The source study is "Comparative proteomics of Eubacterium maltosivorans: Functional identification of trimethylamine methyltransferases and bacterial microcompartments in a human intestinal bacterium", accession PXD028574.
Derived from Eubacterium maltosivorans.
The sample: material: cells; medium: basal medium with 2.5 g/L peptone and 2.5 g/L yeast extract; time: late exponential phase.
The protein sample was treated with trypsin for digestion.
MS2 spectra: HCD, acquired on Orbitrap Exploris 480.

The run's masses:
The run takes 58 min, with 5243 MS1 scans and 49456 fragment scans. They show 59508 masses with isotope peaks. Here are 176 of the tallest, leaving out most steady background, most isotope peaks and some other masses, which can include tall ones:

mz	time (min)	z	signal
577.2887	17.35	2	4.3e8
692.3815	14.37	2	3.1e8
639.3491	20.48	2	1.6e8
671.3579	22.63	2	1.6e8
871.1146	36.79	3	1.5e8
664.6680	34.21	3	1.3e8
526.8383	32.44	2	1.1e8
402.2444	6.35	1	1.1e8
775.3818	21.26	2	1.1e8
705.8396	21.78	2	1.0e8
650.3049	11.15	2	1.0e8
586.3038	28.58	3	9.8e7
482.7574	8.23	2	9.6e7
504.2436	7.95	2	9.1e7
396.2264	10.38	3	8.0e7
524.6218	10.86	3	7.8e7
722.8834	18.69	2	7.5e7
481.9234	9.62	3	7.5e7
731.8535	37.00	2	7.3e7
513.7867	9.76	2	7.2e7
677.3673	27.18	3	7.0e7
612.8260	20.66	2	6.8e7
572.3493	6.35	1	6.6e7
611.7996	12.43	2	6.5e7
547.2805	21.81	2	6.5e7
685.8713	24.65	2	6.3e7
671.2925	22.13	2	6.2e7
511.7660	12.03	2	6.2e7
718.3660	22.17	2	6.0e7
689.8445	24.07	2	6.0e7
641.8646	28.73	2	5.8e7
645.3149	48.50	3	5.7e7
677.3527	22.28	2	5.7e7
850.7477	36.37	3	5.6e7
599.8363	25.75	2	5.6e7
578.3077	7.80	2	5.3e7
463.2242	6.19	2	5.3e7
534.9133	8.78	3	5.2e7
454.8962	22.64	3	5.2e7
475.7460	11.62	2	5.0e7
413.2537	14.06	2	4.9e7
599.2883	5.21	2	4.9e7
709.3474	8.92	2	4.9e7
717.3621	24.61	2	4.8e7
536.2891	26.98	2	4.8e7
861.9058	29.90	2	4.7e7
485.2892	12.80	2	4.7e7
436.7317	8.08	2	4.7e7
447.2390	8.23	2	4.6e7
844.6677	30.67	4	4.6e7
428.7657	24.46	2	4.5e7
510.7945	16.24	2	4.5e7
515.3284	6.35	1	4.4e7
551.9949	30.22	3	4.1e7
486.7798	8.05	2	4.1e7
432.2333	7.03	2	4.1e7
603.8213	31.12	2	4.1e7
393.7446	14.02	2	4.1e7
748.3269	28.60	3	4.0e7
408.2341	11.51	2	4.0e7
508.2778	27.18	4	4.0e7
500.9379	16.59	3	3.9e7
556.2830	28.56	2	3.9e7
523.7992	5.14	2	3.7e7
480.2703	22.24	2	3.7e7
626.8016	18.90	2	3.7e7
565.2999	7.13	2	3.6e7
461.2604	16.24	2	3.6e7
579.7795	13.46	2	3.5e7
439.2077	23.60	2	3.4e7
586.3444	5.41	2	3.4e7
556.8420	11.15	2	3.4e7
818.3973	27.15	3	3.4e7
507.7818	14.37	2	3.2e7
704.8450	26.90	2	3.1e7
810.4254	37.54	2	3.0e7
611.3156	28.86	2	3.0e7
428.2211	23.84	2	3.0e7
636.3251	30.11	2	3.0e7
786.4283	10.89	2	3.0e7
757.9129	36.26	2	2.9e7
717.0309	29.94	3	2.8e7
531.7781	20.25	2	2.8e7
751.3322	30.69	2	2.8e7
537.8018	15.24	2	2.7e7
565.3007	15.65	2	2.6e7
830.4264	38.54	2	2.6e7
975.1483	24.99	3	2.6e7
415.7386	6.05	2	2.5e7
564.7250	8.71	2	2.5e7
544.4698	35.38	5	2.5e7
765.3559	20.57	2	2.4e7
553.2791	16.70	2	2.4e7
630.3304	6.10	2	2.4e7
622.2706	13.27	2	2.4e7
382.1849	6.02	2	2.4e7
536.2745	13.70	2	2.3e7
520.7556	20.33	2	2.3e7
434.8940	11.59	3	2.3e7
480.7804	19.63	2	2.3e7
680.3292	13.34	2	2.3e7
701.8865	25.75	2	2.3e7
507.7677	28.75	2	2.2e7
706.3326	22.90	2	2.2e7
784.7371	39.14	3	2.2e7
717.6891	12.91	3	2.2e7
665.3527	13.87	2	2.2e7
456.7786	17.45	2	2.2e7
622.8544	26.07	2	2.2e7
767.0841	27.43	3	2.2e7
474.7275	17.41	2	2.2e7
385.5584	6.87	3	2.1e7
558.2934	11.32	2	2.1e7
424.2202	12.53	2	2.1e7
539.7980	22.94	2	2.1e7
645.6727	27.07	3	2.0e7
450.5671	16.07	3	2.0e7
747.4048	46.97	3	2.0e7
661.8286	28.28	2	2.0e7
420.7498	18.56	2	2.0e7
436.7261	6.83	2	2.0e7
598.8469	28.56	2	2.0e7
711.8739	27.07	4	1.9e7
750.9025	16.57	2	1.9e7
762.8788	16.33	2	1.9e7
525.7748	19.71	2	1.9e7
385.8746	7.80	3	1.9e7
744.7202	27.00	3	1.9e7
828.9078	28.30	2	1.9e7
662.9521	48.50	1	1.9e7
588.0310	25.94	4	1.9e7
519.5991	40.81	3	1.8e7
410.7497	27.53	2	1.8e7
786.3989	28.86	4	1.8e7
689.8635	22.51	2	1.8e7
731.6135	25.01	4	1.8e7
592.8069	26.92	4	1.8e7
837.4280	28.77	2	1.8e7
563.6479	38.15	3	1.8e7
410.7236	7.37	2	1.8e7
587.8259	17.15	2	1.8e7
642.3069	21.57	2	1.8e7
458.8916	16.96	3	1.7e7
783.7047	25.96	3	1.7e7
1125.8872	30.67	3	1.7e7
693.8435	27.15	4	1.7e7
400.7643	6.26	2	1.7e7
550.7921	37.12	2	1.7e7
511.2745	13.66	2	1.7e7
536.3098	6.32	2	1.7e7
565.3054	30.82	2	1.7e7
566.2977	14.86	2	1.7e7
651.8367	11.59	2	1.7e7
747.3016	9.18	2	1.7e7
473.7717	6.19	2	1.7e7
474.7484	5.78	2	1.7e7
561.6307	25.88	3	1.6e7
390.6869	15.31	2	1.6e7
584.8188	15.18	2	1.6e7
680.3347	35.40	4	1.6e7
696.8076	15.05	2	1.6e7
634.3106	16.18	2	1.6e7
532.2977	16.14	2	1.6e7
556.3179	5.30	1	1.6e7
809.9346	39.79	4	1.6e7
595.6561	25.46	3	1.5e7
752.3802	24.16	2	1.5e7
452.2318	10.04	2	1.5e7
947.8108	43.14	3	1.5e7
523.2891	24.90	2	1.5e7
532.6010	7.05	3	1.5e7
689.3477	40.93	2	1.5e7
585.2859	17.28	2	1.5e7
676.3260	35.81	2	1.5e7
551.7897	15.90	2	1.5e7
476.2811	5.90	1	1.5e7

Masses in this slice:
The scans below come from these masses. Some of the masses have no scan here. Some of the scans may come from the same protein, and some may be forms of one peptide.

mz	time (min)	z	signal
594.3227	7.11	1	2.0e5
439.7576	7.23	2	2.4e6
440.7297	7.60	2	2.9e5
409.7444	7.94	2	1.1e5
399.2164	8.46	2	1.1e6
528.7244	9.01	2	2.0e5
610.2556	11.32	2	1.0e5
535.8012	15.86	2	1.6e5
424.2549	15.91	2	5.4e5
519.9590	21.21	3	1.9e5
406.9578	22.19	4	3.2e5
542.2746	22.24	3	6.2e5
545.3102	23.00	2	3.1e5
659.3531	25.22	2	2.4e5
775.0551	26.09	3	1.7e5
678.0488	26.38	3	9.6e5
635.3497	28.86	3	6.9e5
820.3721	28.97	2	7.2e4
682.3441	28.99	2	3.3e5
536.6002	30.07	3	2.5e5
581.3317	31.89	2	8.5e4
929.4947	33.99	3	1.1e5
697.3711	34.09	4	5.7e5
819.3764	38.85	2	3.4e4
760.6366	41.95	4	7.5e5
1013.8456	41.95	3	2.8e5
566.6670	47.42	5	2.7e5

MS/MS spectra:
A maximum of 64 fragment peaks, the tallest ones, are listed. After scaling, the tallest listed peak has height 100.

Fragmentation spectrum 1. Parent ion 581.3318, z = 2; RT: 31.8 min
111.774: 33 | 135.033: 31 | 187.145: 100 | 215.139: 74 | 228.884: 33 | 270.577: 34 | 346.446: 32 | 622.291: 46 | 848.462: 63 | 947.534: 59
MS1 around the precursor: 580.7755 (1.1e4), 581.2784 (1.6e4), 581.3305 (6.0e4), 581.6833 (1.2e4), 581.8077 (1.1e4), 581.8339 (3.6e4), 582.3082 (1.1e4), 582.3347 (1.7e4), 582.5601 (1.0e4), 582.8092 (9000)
Proposed sequence: TIVLLEAMSGK
Match probability: 0.90
Ion assignments:
187.15: a2
215.14: b2
622.29: y6
848.46: y8
947.53: y9

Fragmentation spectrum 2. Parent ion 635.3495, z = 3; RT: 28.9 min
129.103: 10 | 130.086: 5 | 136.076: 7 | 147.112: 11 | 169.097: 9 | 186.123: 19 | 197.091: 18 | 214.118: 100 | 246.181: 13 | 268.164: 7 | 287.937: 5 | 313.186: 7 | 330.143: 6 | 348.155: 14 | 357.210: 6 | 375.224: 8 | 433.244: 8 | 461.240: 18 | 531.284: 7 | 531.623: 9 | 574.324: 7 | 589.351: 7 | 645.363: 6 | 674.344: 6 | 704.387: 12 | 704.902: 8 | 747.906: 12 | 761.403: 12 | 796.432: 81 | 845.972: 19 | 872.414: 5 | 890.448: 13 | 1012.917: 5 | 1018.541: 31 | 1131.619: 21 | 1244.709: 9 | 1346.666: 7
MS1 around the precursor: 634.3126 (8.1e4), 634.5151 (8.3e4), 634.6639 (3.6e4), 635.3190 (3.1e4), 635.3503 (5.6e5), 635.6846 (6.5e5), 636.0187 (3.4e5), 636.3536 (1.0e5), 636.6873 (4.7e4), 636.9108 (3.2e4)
Proposed sequence: VNVPSYLIKEGDTIEVK
Match probability: 0.99
Ion assignments:
129.10: y1-18
130.09: y1-17
136.08: imm. Y
147.11: y1
186.12: a2
197.09: b2-17
214.12: b2
246.18: y2
313.19: b3
330.14: PSY-18 internal
348.16: PSY internal
357.21: y3-18
375.22: y3
461.24: PSYL internal
574.32: PSYLI internal
589.35: y5
704.39: y6
747.91: y13^2
761.40: y7
796.43: y14^2
845.97: y15^2
890.45: y8
1018.54: y9
1131.62: y10
1244.71: y11

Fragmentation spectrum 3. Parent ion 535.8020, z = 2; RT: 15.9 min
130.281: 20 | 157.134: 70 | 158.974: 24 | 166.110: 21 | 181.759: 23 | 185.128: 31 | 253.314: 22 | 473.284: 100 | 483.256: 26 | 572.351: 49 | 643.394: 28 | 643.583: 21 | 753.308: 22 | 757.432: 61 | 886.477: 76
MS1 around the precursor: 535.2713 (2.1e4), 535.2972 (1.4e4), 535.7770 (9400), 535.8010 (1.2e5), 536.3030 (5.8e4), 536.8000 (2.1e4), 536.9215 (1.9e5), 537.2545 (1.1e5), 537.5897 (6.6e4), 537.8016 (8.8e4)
Proposed sequence: AIENAVGQLR
Match probability: 0.99
Ion assignments:
157.13: a2
185.13: b2
473.28: y4
572.35: y5
643.39: y6
757.43: y7
886.48: y8

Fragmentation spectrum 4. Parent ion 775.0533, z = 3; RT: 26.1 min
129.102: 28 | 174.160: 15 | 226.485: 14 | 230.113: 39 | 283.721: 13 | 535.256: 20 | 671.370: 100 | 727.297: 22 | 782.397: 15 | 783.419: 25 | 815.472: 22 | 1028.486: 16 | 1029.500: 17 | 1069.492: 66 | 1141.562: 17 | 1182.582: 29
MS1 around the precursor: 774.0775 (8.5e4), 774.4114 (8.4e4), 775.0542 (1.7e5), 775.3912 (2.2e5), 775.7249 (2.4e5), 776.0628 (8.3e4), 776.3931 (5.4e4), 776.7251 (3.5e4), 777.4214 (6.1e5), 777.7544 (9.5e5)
Proposed sequence: TQIPHESFEIIDNQPAENLK
Match probability: 0.90
Ion assignments:
129.10: y1-18
230.11: b2
535.26: b9^2
671.37: y6
782.40: y7-17
1028.49: y9
1069.49: b9
1141.56: y10
1182.58: b10

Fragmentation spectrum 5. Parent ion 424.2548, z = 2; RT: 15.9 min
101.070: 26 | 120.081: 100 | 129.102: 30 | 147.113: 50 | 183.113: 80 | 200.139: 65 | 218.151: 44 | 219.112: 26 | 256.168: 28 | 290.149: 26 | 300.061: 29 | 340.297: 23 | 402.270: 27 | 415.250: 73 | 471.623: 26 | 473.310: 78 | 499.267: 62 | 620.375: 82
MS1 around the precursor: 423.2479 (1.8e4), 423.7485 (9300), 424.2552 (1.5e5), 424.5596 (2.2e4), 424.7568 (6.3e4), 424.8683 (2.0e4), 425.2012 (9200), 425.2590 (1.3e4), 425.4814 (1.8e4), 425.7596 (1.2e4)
Proposed sequence: QVFAAIAK
Match probability: 0.95
Ion assignments:
101.07: a1
120.08: imm. F
129.10: y1-18
147.11: y1
200.14: a2
218.15: y2
219.11: FA internal
256.17: AAI internal
290.15: FAA internal
402.27: y4
415.25: precursor-18^2
473.31: y5
499.27: b5-18
620.38: y6

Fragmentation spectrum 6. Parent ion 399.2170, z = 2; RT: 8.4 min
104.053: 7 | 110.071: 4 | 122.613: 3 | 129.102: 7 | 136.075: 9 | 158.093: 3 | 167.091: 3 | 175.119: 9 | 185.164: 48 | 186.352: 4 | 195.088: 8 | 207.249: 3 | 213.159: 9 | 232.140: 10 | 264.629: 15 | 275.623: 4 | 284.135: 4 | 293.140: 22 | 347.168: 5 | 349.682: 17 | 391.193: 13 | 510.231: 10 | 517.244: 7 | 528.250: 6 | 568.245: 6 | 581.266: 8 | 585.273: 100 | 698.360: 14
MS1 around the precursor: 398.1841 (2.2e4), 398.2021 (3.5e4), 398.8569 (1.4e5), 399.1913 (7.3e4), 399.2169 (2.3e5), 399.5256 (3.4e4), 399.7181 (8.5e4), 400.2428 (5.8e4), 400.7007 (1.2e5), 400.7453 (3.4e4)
Proposed sequence: no peptide assigned

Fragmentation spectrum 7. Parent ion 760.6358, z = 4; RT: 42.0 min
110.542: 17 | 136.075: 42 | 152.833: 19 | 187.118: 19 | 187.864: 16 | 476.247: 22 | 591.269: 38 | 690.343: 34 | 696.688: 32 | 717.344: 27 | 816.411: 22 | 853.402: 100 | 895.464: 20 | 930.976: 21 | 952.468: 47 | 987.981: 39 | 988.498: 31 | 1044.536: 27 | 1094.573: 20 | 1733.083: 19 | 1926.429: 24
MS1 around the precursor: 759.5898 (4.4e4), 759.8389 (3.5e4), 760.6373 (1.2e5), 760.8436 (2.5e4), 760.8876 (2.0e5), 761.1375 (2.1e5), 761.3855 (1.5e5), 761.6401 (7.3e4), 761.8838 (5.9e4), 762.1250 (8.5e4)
Proposed sequence: KGESESVVEVFKNQLDANLVYVDATER
Match probability: 0.90
Ion assignments:
136.08: imm. Y
476.25: y4
591.27: y5
690.34: y6
696.69: b19^3
717.34: b7
816.41: b8
853.40: y7
895.46: b16^2
930.98: b17^2
952.47: y8
987.98: b18^2
1044.54: b10

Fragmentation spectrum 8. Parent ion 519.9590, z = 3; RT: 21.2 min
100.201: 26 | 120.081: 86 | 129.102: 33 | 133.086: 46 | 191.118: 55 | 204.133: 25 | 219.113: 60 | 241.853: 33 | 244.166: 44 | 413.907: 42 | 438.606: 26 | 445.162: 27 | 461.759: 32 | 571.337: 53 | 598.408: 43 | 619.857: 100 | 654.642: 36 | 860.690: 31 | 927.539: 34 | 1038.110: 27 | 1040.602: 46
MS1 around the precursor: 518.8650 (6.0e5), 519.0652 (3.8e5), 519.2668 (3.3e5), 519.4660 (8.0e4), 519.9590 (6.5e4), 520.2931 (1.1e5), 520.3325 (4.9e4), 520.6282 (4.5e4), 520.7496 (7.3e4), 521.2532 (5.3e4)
Proposed sequence: AFTPTIEEAPVKVR
Match probability: 0.90
Ion assignments:
120.08: imm. F
191.12: a2
219.11: b2
571.34: y10^2
598.41: y5
619.86: y11^2
927.54: y8
1040.60: y9

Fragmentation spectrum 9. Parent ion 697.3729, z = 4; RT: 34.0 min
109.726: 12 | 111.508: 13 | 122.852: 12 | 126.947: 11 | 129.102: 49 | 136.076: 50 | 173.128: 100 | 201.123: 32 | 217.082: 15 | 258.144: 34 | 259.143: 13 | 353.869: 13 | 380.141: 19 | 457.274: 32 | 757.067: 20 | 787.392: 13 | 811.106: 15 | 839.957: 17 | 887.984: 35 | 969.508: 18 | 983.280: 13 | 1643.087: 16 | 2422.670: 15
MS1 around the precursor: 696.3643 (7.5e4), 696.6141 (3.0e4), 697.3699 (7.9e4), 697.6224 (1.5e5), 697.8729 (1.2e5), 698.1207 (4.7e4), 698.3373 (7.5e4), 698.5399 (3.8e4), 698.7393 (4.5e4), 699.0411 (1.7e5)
Proposed sequence: SLGVYSEIYPHDITKAELEALPNVK
Match probability: 0.60
Other possibilities: other, probability 0.40
Ion assignments:
129.10: y1-18
136.08: imm. Y
173.13: a2
201.12: b2
217.08: SE internal
258.14: b3
380.14: YSE internal
457.27: y4
887.98: y16^2
969.51: y17^2

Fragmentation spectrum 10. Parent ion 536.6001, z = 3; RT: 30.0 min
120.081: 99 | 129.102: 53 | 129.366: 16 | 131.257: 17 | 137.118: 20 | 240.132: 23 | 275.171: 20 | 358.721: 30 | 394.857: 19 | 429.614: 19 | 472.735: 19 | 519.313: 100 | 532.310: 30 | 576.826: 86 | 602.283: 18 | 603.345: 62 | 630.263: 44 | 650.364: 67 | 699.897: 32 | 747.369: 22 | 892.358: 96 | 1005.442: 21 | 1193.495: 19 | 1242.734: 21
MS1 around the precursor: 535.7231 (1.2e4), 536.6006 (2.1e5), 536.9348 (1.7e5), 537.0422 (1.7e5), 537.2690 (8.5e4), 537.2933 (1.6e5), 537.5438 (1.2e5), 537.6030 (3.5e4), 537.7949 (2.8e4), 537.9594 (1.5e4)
Proposed sequence: (pyro)-QFAHYFDLAEKQK
Match probability: 0.90
Ion assignments:
120.08: imm. F
129.10: y1-18
275.17: y2
358.72: y6^2
532.31: y4
603.35: y5
630.26: b5
892.36: b7
1005.44: b8

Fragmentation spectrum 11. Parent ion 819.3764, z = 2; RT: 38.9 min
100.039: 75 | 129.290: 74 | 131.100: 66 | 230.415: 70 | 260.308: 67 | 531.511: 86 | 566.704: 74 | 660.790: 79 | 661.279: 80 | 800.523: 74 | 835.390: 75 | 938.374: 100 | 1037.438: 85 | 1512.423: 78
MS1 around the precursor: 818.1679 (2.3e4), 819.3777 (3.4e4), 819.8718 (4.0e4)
Proposed sequence: VFAPWVDMEEQMR
Match probability: 0.90
Ion assignments:
660.79: y10^2
938.37: y7
1037.44: y8

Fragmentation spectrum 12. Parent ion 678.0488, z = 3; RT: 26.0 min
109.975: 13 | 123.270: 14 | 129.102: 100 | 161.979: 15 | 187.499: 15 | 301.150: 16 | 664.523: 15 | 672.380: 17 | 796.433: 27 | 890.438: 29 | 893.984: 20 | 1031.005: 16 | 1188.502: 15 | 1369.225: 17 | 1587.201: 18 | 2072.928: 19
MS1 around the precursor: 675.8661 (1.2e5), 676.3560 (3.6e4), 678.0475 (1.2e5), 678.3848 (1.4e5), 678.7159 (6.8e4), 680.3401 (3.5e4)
Proposed sequence: KVNVPSYLIKEGDTIEVK
Match probability: 0.60
Other possibilities: other, probability 0.40
Ion assignments:
129.10: y1-18
672.38: precursor-17^3
796.43: y14^2
890.44: y8
893.98: b16^2

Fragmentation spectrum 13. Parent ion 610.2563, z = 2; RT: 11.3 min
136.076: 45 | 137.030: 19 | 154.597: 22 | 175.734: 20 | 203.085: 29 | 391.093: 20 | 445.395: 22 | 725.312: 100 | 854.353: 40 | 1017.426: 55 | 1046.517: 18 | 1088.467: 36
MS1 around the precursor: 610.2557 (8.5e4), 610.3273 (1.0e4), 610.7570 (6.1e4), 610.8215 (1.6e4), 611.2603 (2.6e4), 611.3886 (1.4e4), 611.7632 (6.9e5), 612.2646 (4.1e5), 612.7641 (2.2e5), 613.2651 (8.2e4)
Proposed sequence: MAYEGGDYASR
Match probability: 0.90
Ion assignments:
136.08: imm. Y
203.09: b2
725.31: y7
854.35: y8
1017.43: y9
1088.47: y10

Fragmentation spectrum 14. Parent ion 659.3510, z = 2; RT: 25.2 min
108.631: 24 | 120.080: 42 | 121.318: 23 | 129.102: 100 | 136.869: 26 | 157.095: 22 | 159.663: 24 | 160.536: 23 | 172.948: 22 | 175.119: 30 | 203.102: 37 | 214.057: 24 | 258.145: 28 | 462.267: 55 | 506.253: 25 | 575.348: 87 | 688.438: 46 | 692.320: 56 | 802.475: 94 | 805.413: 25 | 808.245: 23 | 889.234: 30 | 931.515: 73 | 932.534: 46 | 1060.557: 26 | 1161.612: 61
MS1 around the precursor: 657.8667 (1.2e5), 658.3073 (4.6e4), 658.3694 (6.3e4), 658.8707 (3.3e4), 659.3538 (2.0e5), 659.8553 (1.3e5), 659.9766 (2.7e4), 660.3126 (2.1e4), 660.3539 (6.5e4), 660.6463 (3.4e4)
Proposed sequence: GVTEENLLSTVR
Match probability: 0.99
Ion assignments:
129.10: a2
157.10: b2
175.12: y1
258.15: b3
462.27: y4
575.35: y5
688.44: y6
802.48: y7
931.52: y8
1060.56: y9
1161.61: y10

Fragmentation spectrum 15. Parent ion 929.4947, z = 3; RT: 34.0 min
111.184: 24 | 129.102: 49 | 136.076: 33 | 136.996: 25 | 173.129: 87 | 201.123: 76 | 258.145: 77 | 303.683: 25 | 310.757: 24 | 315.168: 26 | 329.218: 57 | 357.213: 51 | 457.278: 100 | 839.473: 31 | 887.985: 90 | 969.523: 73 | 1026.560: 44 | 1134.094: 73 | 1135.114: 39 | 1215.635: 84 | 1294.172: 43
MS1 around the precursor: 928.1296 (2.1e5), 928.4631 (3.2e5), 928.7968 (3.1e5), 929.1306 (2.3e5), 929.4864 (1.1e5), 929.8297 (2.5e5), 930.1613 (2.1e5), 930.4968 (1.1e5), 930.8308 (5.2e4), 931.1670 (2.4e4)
Proposed sequence: SLGVYSEIYPHDITKAELEALPNVK
Match probability: 0.90
Ion assignments:
129.10: y1-18
136.08: imm. Y
173.13: a2
201.12: b2
258.15: b3
329.22: a4
357.21: b4
457.28: y4
839.47: y15^2
887.99: y16^2
969.52: y17^2
1134.09: y20^2
1215.64: y21^2

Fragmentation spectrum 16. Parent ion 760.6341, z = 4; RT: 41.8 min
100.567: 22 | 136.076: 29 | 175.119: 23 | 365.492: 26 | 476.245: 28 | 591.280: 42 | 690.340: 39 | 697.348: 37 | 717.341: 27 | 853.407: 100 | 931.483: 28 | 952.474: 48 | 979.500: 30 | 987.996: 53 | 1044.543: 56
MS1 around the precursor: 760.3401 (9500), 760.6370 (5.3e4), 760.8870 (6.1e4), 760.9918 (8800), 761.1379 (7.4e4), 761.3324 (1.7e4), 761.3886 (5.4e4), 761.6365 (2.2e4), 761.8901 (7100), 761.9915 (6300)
The same precursor as scan 7 and at about the same time. Shared peaks include scan 7's b7, b18^2, y4, y5, y6, y7 and y8.
Proposed sequence: KGESESVVEVFKNQLDANLVYVDATER
Match probability: 0.90
Ion assignments:
136.08: imm. Y
175.12: y1
476.25: y4
591.28: y5
690.34: y6
717.34: b7
853.41: y7
952.47: y8
988.00: b18^2
1044.54: b19^2

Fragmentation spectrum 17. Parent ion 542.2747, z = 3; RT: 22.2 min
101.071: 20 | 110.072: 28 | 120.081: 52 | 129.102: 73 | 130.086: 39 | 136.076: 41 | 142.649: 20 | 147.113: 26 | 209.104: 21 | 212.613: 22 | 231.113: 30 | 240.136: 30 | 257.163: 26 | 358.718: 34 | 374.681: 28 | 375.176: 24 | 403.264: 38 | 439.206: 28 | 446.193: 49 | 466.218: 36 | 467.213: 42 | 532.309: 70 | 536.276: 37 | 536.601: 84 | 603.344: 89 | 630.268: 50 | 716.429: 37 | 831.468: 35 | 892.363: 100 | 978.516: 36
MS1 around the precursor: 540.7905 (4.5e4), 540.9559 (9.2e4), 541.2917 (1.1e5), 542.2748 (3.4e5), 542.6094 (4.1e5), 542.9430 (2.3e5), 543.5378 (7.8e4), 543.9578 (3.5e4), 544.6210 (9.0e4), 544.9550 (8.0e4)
Compared with scan 10, this peptide measures about 17.02 Da heavier. The peaks in common include that scan's y4, y5 and y6^2.
Proposed sequence: QFAHYFDLAEKQK
Match probability: 0.99
Ion assignments:
101.07: a1
110.07: imm. H
120.08: imm. F
129.10: y1-18
130.09: y1-17
136.08: imm. Y
147.11: y1
209.10: AH internal
358.72: y6^2
403.26: y3
446.19: b7-18^2
466.22: b4-18
532.31: y4
536.28: precursor-18^3
536.60: precursor-17^3
603.34: y5
630.27: b5-17
716.43: y6
892.36: b7-17
978.52: y8

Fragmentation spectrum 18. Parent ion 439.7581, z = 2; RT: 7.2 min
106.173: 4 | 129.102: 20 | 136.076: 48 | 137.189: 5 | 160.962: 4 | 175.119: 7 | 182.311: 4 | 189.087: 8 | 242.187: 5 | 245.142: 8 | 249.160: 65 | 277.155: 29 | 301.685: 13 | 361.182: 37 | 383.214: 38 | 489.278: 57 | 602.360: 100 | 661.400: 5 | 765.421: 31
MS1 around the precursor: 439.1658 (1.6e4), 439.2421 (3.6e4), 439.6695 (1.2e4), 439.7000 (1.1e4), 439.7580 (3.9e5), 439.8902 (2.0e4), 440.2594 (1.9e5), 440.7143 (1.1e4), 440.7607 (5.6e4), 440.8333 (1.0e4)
Proposed sequence: LYLKGER
Match probability: 0.99
Ion assignments:
136.08: imm. Y
175.12: y1
242.19: LK internal
245.14: y4^2
249.16: a2
277.16: b2
301.69: y5^2
361.18: y3
383.21: y6^2
489.28: y4
602.36: y5
765.42: y6

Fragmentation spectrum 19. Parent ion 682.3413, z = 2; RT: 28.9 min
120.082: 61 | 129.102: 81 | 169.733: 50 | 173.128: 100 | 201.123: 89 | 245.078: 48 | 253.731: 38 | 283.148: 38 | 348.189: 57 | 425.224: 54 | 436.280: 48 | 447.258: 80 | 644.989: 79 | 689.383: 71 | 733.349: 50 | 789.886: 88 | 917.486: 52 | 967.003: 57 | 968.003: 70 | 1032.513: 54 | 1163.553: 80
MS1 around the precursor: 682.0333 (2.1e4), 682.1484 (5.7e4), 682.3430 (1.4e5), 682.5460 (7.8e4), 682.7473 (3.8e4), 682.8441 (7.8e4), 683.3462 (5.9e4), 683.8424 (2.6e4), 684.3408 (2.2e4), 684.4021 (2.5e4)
Proposed sequence: SLMDEVEIVSNK
Match probability: 0.99
Ion assignments:
129.10: y1-18
173.13: a2
201.12: b2
245.08: DE internal
348.19: y3
447.26: y4
689.38: y6
917.49: y8
1032.51: y9
1163.55: y10

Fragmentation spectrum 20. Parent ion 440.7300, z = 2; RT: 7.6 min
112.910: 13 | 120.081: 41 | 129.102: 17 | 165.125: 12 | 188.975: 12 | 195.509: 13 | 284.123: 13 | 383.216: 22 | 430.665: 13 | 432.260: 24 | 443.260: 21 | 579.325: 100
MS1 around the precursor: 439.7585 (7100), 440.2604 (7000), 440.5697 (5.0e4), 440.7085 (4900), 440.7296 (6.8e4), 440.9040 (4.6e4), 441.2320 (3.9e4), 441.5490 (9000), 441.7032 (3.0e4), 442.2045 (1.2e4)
Proposed sequence: DSVFKER
Match probability: 0.65
Other possibilities: other, probability 0.35
Ion assignments:
120.08: imm. F
284.12: b3-18
383.22: y6^2
432.26: y3
579.33: y4

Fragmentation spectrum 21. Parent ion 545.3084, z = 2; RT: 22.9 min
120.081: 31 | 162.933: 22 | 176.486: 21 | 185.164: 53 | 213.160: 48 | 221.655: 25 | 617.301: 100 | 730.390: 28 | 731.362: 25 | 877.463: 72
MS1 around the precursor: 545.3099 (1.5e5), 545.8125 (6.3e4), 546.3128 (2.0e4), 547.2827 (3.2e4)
Proposed sequence: IVFIGPC(pam)AAK
Match probability: 0.35
Other possibilities: other, probability 0.65
Ion assignments:
120.08: imm. F
185.16: a2
213.16: b2
617.30: y6
730.39: y7
877.46: y8

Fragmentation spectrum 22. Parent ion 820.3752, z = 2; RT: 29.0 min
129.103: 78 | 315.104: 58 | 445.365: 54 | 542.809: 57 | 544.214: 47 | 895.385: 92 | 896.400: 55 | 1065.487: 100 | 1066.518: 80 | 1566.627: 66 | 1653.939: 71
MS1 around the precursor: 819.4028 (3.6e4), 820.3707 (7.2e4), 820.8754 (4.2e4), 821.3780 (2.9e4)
Proposed sequence: ACGTELGLPDDMVYR
Match probability: 0.55
Other possibilities: other, probability 0.45
Ion assignments:
895.39: y7
1065.49: y9

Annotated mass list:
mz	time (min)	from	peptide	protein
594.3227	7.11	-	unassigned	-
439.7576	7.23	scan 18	LYLKGER	rpsD
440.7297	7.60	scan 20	DSVFKER (uncertain)	4Fe-4S dicluster domain-containing protein (A0A2A5TG25), if the peptide is right
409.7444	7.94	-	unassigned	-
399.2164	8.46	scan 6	unassigned	-
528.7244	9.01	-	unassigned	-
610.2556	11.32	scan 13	MAYEGGDYASR	4Fe-4S dicluster domain-containing protein (A0A2A5TG25)
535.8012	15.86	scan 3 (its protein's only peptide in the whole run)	AIENAVGQLR	cysteine desulfurase (A0A4P9C5W5) (rests on one peptide)
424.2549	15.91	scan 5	QVFAAIAK	4Fe-4S dicluster domain-containing protein (A0A2A5TG25)
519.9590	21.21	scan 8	AFTPTIEEAPVKVR	TIGR03960 family B12-binding radical SAM protein (A0A4P9C6Z8)
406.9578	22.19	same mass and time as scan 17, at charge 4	QFAHYFDLAEKQK	rpsD
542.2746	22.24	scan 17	QFAHYFDLAEKQK	rpsD
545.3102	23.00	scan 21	IVFIGPC(pam)AAK (only a guess)	4Fe-4S dicluster domain-containing protein (A0A2A5TG25), if the peptide is right
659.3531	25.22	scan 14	GVTEENLLSTVR	TIGR03960 family B12-binding radical SAM protein (A0A4P9C6Z8)
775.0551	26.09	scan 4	TQIPHESFEIIDNQPAENLK	Uncharacterized protein (A0A4P9C760)
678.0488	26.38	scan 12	KVNVPSYLIKEGDTIEVK (uncertain)	rpsD, if the peptide is right
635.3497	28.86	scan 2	VNVPSYLIKEGDTIEVK	rpsD
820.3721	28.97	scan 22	ACGTELGLPDDMVYR (uncertain)	GMP synthase (glutamine-hydrolyzing) (A0A4V1GM36), if the peptide is right
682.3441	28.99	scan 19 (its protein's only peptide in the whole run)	SLMDEVEIVSNK	Histidine kinase (A0A4P9CDI0) (rests on one peptide)
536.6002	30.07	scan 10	(pyro)-QFAHYFDLAEKQK	rpsD
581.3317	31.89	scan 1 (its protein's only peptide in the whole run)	TIVLLEAMSGK	nfo (rests on one peptide)
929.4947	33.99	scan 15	SLGVYSEIYPHDITKAELEALPNVK	GMP synthase (glutamine-hydrolyzing) (A0A4V1GM36)
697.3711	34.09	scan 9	SLGVYSEIYPHDITKAELEALPNVK (uncertain)	GMP synthase (glutamine-hydrolyzing) (A0A4V1GM36), if the peptide is right
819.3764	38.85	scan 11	VFAPWVDMEEQMR	TIGR03960 family B12-binding radical SAM protein (A0A4P9C6Z8)
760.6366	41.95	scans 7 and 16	KGESESVVEVFKNQLDANLVYVDATER	GMP synthase (glutamine-hydrolyzing) (A0A4V1GM36)
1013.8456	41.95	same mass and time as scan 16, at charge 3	KGESESVVEVFKNQLDANLVYVDATER	GMP synthase (glutamine-hydrolyzing) (A0A4V1GM36)
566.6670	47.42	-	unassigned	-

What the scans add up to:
- Scans 2, 10, 17 and 18: 3 peptides of Small ribosomal subunit protein uS4 (rpsD, A0A4P9CAH6). These scans cover residues 19-25, 74-86 and 133-149 of its 209 residues. Scan 12 may belong here too.
- Scans 5 and 13: 2 peptides of 4Fe-4S dicluster domain-containing protein (CPZ25_004980, A0A2A5TG25). These scans cover residues 14-32 of its 506 residues. Scans 20 and 21 may belong here too.
- Scans 7, 15 and 16: 2 peptides of GMP synthase (glutamine-hydrolyzing) (CPZ25_011430, A0A4V1GM36). These scans cover residues 25-49 and 180-206 of its 435 residues. Scans 9 and 22 may belong here too.
- Scans 8, 11 and 14: 3 peptides of TIGR03960 family B12-binding radical SAM protein (CPZ25_003240, A0A4P9C6Z8). These scans cover residues 76-88, 222-235 and 386-397 of its 621 residues.